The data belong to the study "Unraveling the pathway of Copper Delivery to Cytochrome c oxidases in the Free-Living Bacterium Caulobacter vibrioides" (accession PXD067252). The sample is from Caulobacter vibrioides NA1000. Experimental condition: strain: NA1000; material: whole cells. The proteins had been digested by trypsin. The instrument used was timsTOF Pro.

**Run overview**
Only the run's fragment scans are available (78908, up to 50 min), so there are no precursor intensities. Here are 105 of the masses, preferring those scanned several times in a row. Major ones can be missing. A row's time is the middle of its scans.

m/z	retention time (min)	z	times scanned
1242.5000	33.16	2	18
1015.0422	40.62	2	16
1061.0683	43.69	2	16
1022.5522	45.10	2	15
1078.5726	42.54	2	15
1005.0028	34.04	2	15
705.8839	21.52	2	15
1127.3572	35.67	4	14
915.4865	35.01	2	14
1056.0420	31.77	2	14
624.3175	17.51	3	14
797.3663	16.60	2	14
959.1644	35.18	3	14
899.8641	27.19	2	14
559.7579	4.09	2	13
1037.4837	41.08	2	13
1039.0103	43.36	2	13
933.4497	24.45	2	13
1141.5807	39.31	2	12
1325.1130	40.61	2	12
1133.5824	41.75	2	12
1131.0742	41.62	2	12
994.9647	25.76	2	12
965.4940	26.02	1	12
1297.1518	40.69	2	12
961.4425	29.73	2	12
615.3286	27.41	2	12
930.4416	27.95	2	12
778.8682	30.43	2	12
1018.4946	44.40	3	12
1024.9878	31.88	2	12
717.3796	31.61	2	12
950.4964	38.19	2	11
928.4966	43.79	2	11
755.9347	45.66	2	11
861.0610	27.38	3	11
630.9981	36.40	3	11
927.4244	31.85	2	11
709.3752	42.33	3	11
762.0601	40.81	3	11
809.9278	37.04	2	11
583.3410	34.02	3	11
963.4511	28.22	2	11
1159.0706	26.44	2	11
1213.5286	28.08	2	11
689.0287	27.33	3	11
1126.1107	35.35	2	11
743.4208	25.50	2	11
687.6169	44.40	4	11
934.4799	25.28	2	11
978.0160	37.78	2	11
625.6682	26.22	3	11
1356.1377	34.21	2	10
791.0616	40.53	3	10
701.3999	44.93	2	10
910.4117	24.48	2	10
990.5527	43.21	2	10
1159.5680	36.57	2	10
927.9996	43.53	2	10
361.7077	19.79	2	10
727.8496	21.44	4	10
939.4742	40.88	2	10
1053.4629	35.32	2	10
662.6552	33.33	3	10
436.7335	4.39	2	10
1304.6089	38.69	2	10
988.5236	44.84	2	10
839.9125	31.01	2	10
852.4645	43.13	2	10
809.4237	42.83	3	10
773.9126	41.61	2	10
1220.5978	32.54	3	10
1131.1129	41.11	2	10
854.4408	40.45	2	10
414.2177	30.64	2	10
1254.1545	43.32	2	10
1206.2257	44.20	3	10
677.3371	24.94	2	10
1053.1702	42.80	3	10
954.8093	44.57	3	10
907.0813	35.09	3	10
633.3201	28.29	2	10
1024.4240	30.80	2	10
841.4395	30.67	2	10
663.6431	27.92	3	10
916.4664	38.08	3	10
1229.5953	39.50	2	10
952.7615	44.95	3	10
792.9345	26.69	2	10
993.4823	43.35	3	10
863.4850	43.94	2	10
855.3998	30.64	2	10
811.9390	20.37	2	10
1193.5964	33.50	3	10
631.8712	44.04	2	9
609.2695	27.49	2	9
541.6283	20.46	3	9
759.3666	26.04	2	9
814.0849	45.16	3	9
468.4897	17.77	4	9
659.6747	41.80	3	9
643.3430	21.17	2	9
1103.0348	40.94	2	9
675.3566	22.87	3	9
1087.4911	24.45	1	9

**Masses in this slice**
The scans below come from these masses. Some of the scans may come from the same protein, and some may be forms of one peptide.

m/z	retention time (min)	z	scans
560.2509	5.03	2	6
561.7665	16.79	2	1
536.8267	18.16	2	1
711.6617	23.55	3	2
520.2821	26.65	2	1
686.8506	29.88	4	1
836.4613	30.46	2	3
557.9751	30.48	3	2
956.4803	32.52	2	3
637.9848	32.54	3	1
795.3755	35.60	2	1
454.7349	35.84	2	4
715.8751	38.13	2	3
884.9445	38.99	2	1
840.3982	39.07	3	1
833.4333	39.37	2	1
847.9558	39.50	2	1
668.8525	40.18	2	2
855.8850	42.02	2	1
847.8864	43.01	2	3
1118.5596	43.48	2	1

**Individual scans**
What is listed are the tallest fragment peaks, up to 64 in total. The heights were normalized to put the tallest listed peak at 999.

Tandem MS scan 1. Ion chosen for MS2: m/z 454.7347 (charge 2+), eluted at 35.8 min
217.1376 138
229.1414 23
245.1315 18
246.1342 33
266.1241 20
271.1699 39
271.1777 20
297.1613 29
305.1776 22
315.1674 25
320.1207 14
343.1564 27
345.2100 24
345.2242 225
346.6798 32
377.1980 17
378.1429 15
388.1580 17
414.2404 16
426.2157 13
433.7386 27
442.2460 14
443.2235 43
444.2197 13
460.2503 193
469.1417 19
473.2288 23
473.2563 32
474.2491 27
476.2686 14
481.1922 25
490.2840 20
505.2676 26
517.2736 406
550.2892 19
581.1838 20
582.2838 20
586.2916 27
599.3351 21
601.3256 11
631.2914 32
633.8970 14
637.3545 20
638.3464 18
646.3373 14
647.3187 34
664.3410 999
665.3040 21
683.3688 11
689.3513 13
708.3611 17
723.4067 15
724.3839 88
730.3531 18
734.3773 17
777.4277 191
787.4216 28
Suggested sequence: MIFGN[+0.9840]GLR
Estimated probability: 0.99
From: Very-long-chain acyl-CoA synthetase (CCNA_02384, A0A0H3CAI6)
Matched peaks: 345.2242: y3, 460.2503: y4, 517.2736: y5, 664.3410: y6, 777.4277: y7, 245.1315: b2, 271.1777: y2-NH3, 443.2235: y4-NH3, 647.3187: y6-NH3, 217.1376: a2

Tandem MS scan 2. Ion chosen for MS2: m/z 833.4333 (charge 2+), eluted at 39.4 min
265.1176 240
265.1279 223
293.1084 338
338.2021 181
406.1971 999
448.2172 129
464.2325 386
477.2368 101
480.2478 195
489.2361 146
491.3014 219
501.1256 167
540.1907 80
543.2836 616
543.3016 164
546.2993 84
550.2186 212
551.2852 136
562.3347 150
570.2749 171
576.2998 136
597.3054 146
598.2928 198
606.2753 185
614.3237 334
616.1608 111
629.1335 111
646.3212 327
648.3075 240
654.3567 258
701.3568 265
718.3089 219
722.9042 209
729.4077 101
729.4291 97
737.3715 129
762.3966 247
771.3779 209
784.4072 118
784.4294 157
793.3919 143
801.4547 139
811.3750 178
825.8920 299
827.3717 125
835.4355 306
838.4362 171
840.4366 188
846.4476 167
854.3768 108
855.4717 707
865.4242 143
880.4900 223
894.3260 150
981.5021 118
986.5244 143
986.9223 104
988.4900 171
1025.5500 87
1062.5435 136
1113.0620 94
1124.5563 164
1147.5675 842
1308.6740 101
Suggested sequence: YELLYEAGLAPEAAR
Estimated probability: 0.99
From: NrtR DNA-binding winged helix domain-containing protein (CCNA_01517, A0A0H3C851)
Matched peaks: 543.2836: y5, 614.3237: y6, 784.4294: y8, 855.4717: y9, 1147.5675: y11, 293.1084: b2, 406.1971: b3, 811.3750: b6, 597.3054: y6-NH3, 838.4362: y9-NH3, 793.3919: b6-H2O, 265.1176: a2

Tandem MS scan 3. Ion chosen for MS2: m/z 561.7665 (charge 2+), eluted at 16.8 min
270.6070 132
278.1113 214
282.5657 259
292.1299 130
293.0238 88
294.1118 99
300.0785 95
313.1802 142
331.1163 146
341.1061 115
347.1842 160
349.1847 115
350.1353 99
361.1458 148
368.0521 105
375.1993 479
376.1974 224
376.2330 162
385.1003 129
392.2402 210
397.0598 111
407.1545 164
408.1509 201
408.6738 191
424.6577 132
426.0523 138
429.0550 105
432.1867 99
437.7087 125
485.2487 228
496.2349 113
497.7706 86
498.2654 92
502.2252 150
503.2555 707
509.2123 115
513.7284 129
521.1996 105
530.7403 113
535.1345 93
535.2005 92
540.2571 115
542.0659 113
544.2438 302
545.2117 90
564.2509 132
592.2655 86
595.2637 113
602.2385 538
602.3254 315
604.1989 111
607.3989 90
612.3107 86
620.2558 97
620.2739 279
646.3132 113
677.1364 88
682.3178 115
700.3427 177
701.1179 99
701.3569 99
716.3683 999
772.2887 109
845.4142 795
Suggested sequence: GGYENVQAER
Estimated probability: 0.99
From: Protease HtpX homolog (htpX, B8H051)
Matched peaks: 375.1993: y3, 503.2555: y4, 602.3254: y5, 716.3683: y6, 845.4142: y7, 278.1113: b3, 407.1545: b4, 521.1996: b5, 620.2739: b6, 485.2487: y4-H2O, 496.2349: y8-NH3++, 350.1353: GYE internal

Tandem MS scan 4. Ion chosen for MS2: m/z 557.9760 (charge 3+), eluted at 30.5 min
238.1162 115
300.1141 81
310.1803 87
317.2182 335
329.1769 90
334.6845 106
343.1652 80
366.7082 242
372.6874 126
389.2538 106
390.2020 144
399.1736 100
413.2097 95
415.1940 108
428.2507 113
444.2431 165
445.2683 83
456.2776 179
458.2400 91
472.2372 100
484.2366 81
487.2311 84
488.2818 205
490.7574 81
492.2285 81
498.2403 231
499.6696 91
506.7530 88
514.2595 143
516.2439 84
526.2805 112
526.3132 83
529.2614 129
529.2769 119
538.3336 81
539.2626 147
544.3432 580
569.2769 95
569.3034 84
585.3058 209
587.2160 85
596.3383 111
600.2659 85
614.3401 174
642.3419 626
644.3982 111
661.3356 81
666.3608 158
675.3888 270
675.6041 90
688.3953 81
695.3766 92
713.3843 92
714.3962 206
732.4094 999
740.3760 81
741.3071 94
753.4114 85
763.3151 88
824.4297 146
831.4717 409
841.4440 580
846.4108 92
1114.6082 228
Suggested sequence: LKDVDAAQVGMVQVAK
Estimated probability: 0.99
From: Flagellar motor switch protein FliG (fliG, Q04955)
Matched peaks: 317.2182: y3, 445.2683: y4, 544.3432: y5, 675.3888: y6, 732.4094: y7, 366.7082: y7++, 831.4717: y8, 456.2776: b4, 642.3419: b6, 713.3843: b7, 841.4440: b8, 428.2507: y4-NH3, 695.3766: b7-H2O, 824.4297: b8-NH3, 490.7574: b10-NH3++, 458.2400: MVQV internal

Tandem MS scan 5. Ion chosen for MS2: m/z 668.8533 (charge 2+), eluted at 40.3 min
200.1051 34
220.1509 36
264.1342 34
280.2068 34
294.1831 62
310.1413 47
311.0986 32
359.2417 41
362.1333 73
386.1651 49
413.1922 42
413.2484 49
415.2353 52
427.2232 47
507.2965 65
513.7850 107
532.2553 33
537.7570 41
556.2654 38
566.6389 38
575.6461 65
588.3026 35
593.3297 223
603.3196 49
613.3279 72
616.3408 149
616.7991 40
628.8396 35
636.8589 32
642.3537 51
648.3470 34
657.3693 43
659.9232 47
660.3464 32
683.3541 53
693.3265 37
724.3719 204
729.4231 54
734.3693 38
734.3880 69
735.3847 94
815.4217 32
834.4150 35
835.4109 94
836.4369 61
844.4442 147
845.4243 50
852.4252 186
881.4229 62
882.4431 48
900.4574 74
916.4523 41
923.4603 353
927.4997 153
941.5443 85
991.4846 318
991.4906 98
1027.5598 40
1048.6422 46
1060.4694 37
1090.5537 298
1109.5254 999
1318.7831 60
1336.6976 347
Suggested sequence: VFVM[+15.9949]DLEQALR
Estimated probability: 0.90
From: Nitrogen regulatory protein P-II (glnC, A0A0H3C637)
Matched peaks: 359.2417: y3, 616.3408: y5, 729.4231: y6, 844.4442: y7, 991.4906: y8, 1090.5537: y9, 660.3464: precursor-NH3++, 1336.6976: precursor
Probably mixed in: LIGEAQMGELFK [z=2] - 294.1831: y2, 593.3297: y5, 724.3719: y6, 852.4252: y7, 923.4603: y8, 1109.5254: y10

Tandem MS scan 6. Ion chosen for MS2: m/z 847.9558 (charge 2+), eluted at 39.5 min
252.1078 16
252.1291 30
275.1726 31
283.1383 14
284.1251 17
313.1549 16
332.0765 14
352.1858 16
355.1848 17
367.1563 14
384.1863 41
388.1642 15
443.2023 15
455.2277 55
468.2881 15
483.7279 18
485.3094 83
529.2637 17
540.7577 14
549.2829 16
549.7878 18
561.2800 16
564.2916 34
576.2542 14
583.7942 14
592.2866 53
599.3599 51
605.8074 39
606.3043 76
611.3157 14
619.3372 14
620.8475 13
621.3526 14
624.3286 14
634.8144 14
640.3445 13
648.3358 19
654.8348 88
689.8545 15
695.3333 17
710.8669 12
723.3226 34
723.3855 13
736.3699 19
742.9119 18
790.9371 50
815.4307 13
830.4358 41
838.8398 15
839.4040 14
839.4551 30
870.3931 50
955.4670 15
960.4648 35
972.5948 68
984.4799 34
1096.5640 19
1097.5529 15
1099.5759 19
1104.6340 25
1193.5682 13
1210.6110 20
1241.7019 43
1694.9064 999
Suggested sequence: NPATAHMFIINPLAGK
Estimated probability: 0.99
From: Protease HtpX homolog (htpX, B8H051)
Matched peaks: 275.1726: y3, 485.3094: y5, 599.3599: y6, 972.5948: y9, 620.8475: y11++, 790.9371: y15++, 283.1383: b3, 384.1863: b4, 455.2277: b5, 592.2866: b6, 723.3226: b7, 870.3931: b8, 1096.5640: b10, 1210.6110: b11, 605.8074: b11++, 710.8669: b13++, 468.2881: y5-NH3, 367.1563: b4-NH3, 483.7279: b9-NH3++, 1193.5682: b11-NH3, 564.2916: a6, 695.3333: a7, 839.4551: precursor-NH3++, 1694.9064: precursor, 529.2637: HMFI internal, 621.3526: y11++ M+1

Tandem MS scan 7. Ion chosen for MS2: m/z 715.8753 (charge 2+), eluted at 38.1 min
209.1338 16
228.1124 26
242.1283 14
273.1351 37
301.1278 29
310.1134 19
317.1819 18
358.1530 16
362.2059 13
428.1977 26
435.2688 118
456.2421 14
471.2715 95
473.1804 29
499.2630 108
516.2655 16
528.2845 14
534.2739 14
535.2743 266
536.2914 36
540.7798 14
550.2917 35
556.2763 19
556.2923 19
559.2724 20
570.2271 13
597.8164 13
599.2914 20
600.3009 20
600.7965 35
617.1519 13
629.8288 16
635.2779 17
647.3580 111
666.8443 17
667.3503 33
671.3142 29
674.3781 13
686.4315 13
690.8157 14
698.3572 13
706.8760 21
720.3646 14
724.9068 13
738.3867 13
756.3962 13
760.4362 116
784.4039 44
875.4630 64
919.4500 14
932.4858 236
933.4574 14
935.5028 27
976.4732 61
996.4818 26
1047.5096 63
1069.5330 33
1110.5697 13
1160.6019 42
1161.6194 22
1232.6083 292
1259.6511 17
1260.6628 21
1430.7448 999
Suggested sequence: VVYHGDLPDLFR
Estimated probability: 0.99
From: Cytochrome c-type biogenesis protein CcmE (ccmE, B8H1L5)
Matched peaks: 435.2688: y3, 550.2917: y4, 647.3580: y5, 760.4362: y6, 875.4630: y7, 932.4858: y8, 1069.5330: y9, 535.2743: y9++, 1232.6083: y10, 362.2059: b3, 499.2630: b4, 556.2923: b5, 671.3142: b6, 784.4039: b7, 996.4818: b9, 471.2715: a4, 706.8760: precursor-H2O++, 1430.7448: precursor, 273.1351: YH-CO internal, 301.1278: YH internal, 310.1134: HGD internal, 358.1530: YHG internal, 473.1804: YHGD internal

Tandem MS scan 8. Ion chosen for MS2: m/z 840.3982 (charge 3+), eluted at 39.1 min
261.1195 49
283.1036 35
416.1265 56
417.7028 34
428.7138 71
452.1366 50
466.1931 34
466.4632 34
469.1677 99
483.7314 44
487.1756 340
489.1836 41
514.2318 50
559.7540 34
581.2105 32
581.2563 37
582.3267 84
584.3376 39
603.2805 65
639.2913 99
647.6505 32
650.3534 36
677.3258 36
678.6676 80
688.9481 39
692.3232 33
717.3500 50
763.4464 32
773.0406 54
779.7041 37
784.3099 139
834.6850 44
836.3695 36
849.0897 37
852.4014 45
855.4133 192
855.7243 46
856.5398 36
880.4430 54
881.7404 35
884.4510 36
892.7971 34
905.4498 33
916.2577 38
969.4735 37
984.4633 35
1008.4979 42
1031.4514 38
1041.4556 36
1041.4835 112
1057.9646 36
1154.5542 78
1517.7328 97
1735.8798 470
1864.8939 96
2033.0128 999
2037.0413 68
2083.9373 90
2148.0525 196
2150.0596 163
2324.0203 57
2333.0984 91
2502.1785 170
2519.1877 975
Suggested sequence: ADGQDPAEPAALSAALGEPMISDHR
Estimated probability: 0.90
From: NrtR DNA-binding winged helix domain-containing protein (CCNA_01517, A0A0H3C851)
Matched peaks: 514.2318: y4, 855.4133: y7, 984.4633: y8, 1041.4835: y9, 1154.5542: y10, 1735.8798: y17, 1864.8939: y18, 2033.0128: y20, 2148.0525: y21, 2333.0984: y23, 487.1756: b5, 784.3099: b8, 483.7314: y8-H2O++, 1008.4979: y20-NH3++, 469.1677: b5-H2O, 1517.7328: b17-H2O, 2519.1877: precursor

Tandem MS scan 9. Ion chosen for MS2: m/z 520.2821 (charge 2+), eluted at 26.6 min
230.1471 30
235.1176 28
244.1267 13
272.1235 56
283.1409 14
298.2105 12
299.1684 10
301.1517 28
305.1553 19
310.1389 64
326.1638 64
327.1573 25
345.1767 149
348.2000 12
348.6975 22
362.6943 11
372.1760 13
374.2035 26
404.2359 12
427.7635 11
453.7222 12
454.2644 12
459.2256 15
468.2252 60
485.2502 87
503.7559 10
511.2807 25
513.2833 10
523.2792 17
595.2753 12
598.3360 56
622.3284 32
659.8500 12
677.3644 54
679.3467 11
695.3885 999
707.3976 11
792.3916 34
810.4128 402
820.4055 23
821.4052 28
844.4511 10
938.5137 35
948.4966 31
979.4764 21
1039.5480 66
Suggested sequence: TKDPLYFR
Estimated probability: 0.99
From: Very-long-chain acyl-CoA synthetase (CCNA_02384, A0A0H3CAI6)
Matched peaks: 485.2502: y3, 598.3360: y4, 695.3885: y5, 348.2000: y5++, 810.4128: y6, 938.5137: y7, 230.1471: b2, 345.1767: b3, 468.2252: y3-NH3, 511.2807: precursor-H2O++, 454.2644: KDPL internal

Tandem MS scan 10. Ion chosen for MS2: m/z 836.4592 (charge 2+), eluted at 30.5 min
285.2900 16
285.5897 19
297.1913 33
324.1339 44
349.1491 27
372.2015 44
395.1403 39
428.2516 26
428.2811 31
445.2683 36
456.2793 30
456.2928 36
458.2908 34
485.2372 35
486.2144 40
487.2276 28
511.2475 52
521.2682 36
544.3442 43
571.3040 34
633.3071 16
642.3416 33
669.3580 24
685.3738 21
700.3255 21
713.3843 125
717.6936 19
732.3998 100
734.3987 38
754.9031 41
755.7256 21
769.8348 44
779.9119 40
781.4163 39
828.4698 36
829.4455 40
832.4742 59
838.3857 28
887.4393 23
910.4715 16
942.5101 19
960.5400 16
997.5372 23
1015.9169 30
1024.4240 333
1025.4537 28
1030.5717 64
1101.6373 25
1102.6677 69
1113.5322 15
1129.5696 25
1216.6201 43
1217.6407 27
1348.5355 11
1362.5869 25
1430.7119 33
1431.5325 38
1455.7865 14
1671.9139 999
The same neutral mass as scan 4, at another charge and at about the same time. Recurring here: scan 4's b4, b6, b7, y4, y5 and y7.
Suggested sequence: LKDVDAAQVGMVQVAK
Estimated probability: 0.99
From: Flagellar motor switch protein FliG (fliG, Q04955)
Matched peaks: 445.2683: y4, 544.3442: y5, 732.3998: y7, 1030.5717: y10, 1216.6201: y12, 1430.7119: y14, 779.9119: y15++, 456.2793: b4, 571.3040: b5, 642.3416: b6, 713.3843: b7, 997.5372: b10, 428.2516: y4-NH3, 942.5101: y9-NH3, 669.3580: b13-H2O++, 754.9031: b15-NH3++, 428.2811: a4

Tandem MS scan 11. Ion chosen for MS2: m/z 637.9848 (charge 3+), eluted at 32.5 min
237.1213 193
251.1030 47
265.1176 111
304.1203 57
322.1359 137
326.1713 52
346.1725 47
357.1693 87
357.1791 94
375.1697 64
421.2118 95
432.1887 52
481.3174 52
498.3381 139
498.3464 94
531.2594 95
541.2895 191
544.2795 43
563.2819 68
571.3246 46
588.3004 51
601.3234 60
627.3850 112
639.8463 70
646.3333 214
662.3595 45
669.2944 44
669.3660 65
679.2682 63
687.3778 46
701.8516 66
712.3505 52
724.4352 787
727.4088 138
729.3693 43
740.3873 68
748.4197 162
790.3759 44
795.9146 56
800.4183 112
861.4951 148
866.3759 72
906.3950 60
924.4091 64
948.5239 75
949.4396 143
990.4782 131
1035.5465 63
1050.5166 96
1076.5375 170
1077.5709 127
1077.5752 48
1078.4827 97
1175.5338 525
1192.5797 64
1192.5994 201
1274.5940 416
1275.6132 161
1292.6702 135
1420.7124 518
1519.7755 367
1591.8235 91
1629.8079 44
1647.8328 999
Suggested sequence: TYGAVEVDESHPEPLIR
Estimated probability: 0.99
From: Protease HtpX homolog (htpX, B8H051)
Matched peaks: 498.3381: y4, 627.3850: y5, 724.4352: y6, 861.4951: y7, 948.5239: y8, 1077.5709: y9, 1192.5994: y10, 646.3333: y11++, 1420.7124: y12, 1519.7755: y13, 795.9146: y14++, 1647.8328: y15, 265.1176: b2, 322.1359: b3, 481.3174: y4-NH3, 701.8516: y12-H2O++, 1629.8079: y15-H2O, 375.1697: b4-H2O, 237.1213: a2, 357.1791: GAVE internal

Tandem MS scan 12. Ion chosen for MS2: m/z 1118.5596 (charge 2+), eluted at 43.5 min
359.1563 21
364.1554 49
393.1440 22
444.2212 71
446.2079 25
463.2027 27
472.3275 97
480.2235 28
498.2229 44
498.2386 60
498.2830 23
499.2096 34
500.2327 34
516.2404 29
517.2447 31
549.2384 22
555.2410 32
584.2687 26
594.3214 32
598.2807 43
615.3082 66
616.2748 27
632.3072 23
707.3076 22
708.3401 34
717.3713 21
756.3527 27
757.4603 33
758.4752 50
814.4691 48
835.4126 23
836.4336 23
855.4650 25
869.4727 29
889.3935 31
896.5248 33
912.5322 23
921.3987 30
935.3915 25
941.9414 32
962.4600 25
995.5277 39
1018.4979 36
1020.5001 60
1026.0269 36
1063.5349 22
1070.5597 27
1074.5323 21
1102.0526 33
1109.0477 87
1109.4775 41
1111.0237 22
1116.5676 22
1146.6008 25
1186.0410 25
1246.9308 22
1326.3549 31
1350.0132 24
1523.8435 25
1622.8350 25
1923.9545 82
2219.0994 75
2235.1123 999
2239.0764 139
Suggested sequence: NASATAVEYLADDTGADVALLR
Estimated probability: 0.90
From: Endonuclease (CCNA_00579, A0A0H3C426)
Matched peaks: 472.3275: y4, 757.4603: y7, 814.4691: y8, 1026.0269: y20++, 516.2404: b6, 615.3082: b7, 1020.5001: b10, 498.2229: b6-H2O, 499.2096: b6-NH3, 598.2807: b7-NH3, 889.3935: b9-H2O

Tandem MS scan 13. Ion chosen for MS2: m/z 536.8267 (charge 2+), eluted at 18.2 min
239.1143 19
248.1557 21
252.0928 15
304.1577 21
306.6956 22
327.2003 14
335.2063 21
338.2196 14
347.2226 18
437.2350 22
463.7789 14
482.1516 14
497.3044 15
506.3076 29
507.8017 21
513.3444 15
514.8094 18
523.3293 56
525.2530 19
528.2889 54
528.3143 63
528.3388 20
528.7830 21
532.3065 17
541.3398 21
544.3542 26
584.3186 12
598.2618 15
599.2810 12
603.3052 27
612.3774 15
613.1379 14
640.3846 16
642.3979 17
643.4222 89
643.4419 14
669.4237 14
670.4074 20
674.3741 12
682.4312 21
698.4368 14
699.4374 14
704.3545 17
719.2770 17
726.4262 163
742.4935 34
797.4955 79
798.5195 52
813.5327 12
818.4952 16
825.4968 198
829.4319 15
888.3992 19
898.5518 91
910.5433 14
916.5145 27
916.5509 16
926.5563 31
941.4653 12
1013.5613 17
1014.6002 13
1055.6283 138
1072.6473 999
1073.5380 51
Suggested sequence: RVVVSAGGVTK
Estimated probability: 0.99
From: Periplasmic protein (CCNA_00023, A0A0H3C5S3)
Matched peaks: 248.1557: y2, 347.2226: y3, 532.3065: y6, 916.5509: y10, 541.3398: b5, 612.3774: b6, 306.6956: b6++, 335.2063: b7++, 726.4262: b8, 825.4968: b9, 926.5563: b10, 463.7789: b10++, 898.5518: y10-H2O, 338.2196: b3-NH3, 523.3293: b5-H2O, 797.4955: a9, 528.3143: precursor-NH3++, 1072.6473: precursor

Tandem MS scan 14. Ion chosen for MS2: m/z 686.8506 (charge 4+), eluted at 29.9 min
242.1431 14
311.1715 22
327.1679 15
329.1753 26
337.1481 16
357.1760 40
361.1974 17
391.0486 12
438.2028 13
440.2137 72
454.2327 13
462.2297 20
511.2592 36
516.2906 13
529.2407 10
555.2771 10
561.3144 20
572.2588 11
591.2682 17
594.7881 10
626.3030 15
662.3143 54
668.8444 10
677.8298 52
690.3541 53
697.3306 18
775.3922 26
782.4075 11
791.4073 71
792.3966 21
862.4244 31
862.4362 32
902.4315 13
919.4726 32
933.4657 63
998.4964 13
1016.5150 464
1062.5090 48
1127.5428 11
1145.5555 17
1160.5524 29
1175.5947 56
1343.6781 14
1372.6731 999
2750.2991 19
Suggested sequence: unknown

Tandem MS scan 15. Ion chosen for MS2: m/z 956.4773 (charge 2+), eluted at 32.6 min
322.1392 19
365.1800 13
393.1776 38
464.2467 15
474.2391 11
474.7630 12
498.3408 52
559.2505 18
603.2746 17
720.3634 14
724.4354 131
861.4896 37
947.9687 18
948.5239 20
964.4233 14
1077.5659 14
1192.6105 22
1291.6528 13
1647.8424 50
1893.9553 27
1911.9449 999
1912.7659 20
The same neutral mass as scan 11, in a different charge state and at about the same time. Recurring here: that scan's b3, y4, y6, y7, y8, y9, y10 and y15.
Suggested sequence: TYGAVEVDESHPEPLIR
Estimated probability: 0.99
From: Protease HtpX homolog (htpX, B8H051)
Matched peaks: 498.3408: y4, 724.4354: y6, 861.4896: y7, 948.5239: y8, 474.7630: y8++, 1077.5659: y9, 1192.6105: y10, 1291.6528: y11, 1647.8424: y15, 322.1392: b3, 393.1776: b4, 720.3634: b7, 964.4233: b9, 474.2391: b5-H2O, 603.2746: b6-H2O, 365.1800: a4, 947.9687: precursor-NH3++, 1911.9449: precursor

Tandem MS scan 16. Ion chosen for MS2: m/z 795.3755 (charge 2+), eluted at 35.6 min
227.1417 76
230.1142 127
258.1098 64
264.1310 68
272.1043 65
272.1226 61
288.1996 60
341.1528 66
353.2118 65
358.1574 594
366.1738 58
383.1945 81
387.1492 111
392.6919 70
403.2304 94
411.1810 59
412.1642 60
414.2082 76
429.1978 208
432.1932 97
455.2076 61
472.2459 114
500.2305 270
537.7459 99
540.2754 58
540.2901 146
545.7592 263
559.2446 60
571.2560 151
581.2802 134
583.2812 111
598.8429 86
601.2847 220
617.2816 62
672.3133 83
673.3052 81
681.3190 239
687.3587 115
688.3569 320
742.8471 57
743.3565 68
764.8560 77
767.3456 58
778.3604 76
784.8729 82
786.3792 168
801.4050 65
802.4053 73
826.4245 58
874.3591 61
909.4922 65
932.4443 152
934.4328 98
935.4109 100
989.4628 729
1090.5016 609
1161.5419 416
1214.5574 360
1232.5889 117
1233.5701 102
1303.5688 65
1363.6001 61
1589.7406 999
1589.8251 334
Suggested sequence: DLEAATGMNFHDLR
Estimated probability: 0.99
From: Endonuclease (CCNA_00579, A0A0H3C426)
Matched peaks: 288.1996: y2, 403.2304: y3, 540.2901: y4, 687.3587: y5, 801.4050: y6, 932.4443: y7, 989.4628: y8, 1090.5016: y9, 545.7592: y9++, 1161.5419: y10, 581.2802: y10++, 1232.5889: y11, 681.3190: y12++, 358.1574: b3, 429.1978: b4, 500.2305: b5, 601.2847: b6, 1214.5574: y11-H2O, 672.3133: y12-H2O++, 411.1810: b4-H2O, 583.2812: b6-H2O, 786.3792: precursor-H2O++, 1589.7406: precursor, 230.1142: ATG internal, 272.1226: EAA internal

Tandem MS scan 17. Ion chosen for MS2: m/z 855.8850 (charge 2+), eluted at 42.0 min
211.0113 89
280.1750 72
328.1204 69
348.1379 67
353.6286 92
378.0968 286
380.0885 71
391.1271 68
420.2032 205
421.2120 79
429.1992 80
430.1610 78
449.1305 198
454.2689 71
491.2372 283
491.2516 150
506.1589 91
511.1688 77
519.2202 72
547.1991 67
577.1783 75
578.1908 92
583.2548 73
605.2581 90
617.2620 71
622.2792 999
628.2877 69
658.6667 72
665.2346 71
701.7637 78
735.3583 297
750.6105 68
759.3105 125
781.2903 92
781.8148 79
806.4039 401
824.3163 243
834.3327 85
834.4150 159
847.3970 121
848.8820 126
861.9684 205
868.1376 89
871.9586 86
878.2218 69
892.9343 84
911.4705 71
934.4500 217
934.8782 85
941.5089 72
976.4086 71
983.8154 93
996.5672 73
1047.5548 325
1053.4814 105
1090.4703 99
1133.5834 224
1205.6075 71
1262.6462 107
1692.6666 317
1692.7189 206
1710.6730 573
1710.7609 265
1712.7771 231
Suggested sequence: M[+15.9949]DDAGASLQAIMAGMGR
Estimated probability: 0.99
From: Gamma-glutamyl phosphate reductase (proA, A0A0H3CF85)
Matched peaks: 420.2032: y4, 491.2372: y5, 622.2792: y6, 735.3583: y7, 806.4039: y8, 934.4500: y9, 1047.5548: y10, 1205.6075: y12, 1262.6462: y13, 378.0968: b3, 449.1305: b4, 506.1589: b5, 976.4086: b10, 605.2581: y6-NH3, 759.3105: b8-H2O, 1710.7609: precursor

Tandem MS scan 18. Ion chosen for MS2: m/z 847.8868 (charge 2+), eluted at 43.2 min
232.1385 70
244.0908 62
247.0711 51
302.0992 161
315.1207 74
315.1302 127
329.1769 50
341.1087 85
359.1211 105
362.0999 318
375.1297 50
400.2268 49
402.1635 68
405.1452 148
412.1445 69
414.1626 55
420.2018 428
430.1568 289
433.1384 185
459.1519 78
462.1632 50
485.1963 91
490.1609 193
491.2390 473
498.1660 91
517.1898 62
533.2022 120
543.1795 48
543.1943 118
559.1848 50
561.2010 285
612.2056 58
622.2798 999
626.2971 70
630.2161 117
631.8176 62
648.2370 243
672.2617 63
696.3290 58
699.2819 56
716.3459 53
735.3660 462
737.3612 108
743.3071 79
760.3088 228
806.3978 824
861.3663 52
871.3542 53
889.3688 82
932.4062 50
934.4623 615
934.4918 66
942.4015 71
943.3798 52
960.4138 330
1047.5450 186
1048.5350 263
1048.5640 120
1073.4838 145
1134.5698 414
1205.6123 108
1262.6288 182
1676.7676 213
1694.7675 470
Against scan 17, the neutral mass is about 16.00 Da lighter. The peaks in common include scan 17's y5, y6, y7, y8, y9, y10, y12 and y13. Shifted by that mass: scan 17's b3 to 362.0999, b4 to 433.1384, b5 to 490.1609, b10 to 960.4138.
Suggested sequence: MDDAGASLQAIMAGMGR
Estimated probability: 0.99
From: Gamma-glutamyl phosphate reductase (proA, A0A0H3CF85)
Matched peaks: 232.1385: y2, 420.2018: y4, 491.2390: y5, 622.2798: y6, 735.3660: y7, 806.3978: y8, 934.4623: y9, 1047.5450: y10, 1134.5698: y11, 1205.6123: y12, 1262.6288: y13, 631.8176: y13++, 247.0711: b2, 362.0999: b3, 433.1384: b4, 490.1609: b5, 561.2010: b6, 648.2370: b7, 889.3688: b9, 960.4138: b10, 1073.4838: b11, 716.3459: y15-NH3++, 543.1795: b6-H2O, 630.2161: b7-H2O, 743.3071: b8-H2O, 871.3542: b9-H2O, 942.4015: b10-H2O, 943.3798: b10-NH3, 405.1452: a4, 462.1632: a5, 533.2022: a6, 1694.7675: precursor, 244.0908: DAG internal, 302.0992: DDA internal, 315.1302: DAGA internal, 359.1211: DDAG internal

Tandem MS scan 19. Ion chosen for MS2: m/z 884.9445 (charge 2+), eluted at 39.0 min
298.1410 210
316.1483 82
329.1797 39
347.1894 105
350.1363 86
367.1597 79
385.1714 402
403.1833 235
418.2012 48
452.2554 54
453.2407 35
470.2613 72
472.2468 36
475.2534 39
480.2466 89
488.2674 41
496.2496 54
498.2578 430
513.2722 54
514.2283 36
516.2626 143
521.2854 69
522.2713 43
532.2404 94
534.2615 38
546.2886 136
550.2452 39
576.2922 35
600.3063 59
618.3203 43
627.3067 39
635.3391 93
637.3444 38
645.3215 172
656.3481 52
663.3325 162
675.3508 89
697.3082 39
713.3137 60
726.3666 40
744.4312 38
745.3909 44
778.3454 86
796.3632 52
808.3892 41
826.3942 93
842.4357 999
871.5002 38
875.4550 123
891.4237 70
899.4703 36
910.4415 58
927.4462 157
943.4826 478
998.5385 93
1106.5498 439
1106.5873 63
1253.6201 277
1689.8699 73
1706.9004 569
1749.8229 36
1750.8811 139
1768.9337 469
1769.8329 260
Suggested sequence: DSISLFYTPAQAQEAK
Estimated probability: 0.99
From: Cytochrome c-type biogenesis protein CcmE (ccmE, B8H1L5)
Matched peaks: 347.1894: y3, 475.2534: y4, 546.2886: y5, 745.3909: y7, 842.4357: y8, 943.4826: y9, 472.2468: y9++, 1106.5498: y10, 1253.6201: y11, 627.3067: y11++, 316.1483: b3, 403.1833: b4, 516.2626: b5, 663.3325: b6, 826.3942: b7, 927.4462: b8, 329.1797: y3-H2O, 656.3481: y6-H2O, 675.3508: y12-NH3++, 298.1410: b3-H2O, 385.1714: b4-H2O, 498.2578: b5-H2O, 645.3215: b6-H2O, 808.3892: b7-H2O, 488.2674: a5, 635.3391: a6, 496.2496: PAQAQ internal

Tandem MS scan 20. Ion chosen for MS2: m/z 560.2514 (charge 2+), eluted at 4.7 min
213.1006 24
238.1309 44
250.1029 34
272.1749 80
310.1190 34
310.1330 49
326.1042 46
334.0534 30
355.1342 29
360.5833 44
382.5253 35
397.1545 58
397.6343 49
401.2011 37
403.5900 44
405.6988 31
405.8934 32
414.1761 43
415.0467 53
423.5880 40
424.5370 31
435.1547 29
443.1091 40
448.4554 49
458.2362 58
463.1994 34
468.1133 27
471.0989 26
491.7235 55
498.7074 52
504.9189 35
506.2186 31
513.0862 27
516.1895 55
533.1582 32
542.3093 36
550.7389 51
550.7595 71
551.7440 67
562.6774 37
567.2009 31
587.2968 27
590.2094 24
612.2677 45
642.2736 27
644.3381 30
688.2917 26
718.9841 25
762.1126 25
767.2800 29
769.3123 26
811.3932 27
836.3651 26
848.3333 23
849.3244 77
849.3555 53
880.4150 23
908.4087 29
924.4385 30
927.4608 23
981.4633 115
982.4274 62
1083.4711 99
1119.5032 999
Suggested sequence: HDERYM[+15.9949]PR
Estimated probability: 0.80
Competing matches: other - 0.20
From: Cytochrome c-type biogenesis protein CcmE (ccmE, B8H1L5), if the peptide is right
Matched peaks: 272.1749: y2, 982.4274: y7, 491.7235: y7++, 848.3333: b6, 551.7440: precursor-NH3++, 1119.5032: precursor

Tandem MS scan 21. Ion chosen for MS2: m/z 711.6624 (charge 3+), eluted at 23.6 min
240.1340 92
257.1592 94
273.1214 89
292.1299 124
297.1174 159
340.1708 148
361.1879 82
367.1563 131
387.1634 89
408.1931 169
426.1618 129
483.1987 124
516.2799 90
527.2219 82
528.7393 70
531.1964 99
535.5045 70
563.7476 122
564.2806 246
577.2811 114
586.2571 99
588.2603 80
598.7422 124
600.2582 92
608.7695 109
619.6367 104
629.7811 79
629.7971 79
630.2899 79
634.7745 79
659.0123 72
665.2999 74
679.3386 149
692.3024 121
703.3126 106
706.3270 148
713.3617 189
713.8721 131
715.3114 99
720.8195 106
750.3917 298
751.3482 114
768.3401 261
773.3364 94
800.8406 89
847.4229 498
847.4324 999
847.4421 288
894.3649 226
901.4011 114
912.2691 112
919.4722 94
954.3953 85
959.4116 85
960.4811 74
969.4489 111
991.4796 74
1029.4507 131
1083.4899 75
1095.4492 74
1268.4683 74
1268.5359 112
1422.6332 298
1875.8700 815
Suggested sequence: EQGEWRGEGADAPAYGSQKP
Estimated probability: 0.90
From: Cytochrome c-type biogenesis protein CcmE (ccmE, B8H1L5)
Matched peaks: 516.2799: y5, 679.3386: y6, 340.1708: y6++, 750.3917: y7, 847.4324: y8, 1875.8700: y18, 1029.4507: b9, 692.3024: b13++, 665.2999: y14-H2O++, 901.4011: y17-NH3++, 297.1174: b3-H2O, 426.1618: b4-H2O, 768.3401: b6-H2O, 954.3953: b8-H2O, 1268.5359: b12-H2O, 634.7745: b12-H2O++, 800.8406: b15-NH3++, 240.1340: APA internal, 273.1214: GSQ internal, 292.1299: AYG internal

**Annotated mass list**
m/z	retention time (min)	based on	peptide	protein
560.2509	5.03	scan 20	HDERYM[+15.9949]PR (uncertain)	ccmE, if the peptide is right
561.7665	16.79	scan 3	GGYENVQAER	htpX
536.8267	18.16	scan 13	RVVVSAGGVTK	Periplasmic protein (A0A0H3C5S3)
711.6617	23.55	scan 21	EQGEWRGEGADAPAYGSQKP	ccmE
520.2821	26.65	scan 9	TKDPLYFR	Very-long-chain acyl-CoA synthetase (A0A0H3CAI6)
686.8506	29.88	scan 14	unknown	-
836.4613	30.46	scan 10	LKDVDAAQVGMVQVAK	fliG
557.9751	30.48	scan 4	LKDVDAAQVGMVQVAK	fliG
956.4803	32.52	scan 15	TYGAVEVDESHPEPLIR	htpX
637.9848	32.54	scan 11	TYGAVEVDESHPEPLIR	htpX
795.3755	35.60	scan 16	DLEAATGMNFHDLR	Endonuclease (A0A0H3C426)
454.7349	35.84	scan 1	MIFGN[+0.9840]GLR	Very-long-chain acyl-CoA synthetase (A0A0H3CAI6)
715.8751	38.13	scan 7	VVYHGDLPDLFR	ccmE
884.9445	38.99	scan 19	DSISLFYTPAQAQEAK	ccmE
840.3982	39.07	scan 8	ADGQDPAEPAALSAALGEPMISDHR	NrtR DNA-binding winged helix domain-containing protein (A0A0H3C851)
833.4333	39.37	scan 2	YELLYEAGLAPEAAR	NrtR DNA-binding winged helix domain-containing protein (A0A0H3C851)
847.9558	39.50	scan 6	NPATAHMFIINPLAGK	htpX
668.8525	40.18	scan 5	VFVM[+15.9949]DLEQALR	glnC
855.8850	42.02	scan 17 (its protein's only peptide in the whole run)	M[+15.9949]DDAGASLQAIMAGMGR	proA (rests on one peptide)
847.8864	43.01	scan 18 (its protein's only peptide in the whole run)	MDDAGASLQAIMAGMGR	proA (rests on one peptide)
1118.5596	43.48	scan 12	NASATAVEYLADDTGADVALLR	Endonuclease (A0A0H3C426)

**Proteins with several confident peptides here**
- Scans 1 and 9: 2 peptides of Very-long-chain acyl-CoA synthetase (CCNA_02384, A0A0H3CAI6). These scans cover residues 313-320 and 565-572 of its 596 residues.
- Scans 2 and 8: 2 peptides of NrtR DNA-binding winged helix domain-containing protein (CCNA_01517, A0A0H3C851). These scans cover residues 199-213 and 218-242 of its 342 residues.
- Scans 3, 6, 11 and 15: 3 peptides of Protease HtpX homolog (htpX, B8H051). These scans cover residues 55-71 and 239-264 of its 316 residues.
- Scans 7, 19 and 21: 3 peptides of Cytochrome c-type biogenesis protein CcmE (ccmE, B8H1L5). These scans cover residues 37-52, 91-102 and 143-162 of its 162 residues. Scan 20 may belong here too.
- Scans 12 and 16: 2 peptides of Endonuclease (CCNA_00579, A0A0H3C426). These scans cover residues 128-149 and 553-566 of its 599 residues.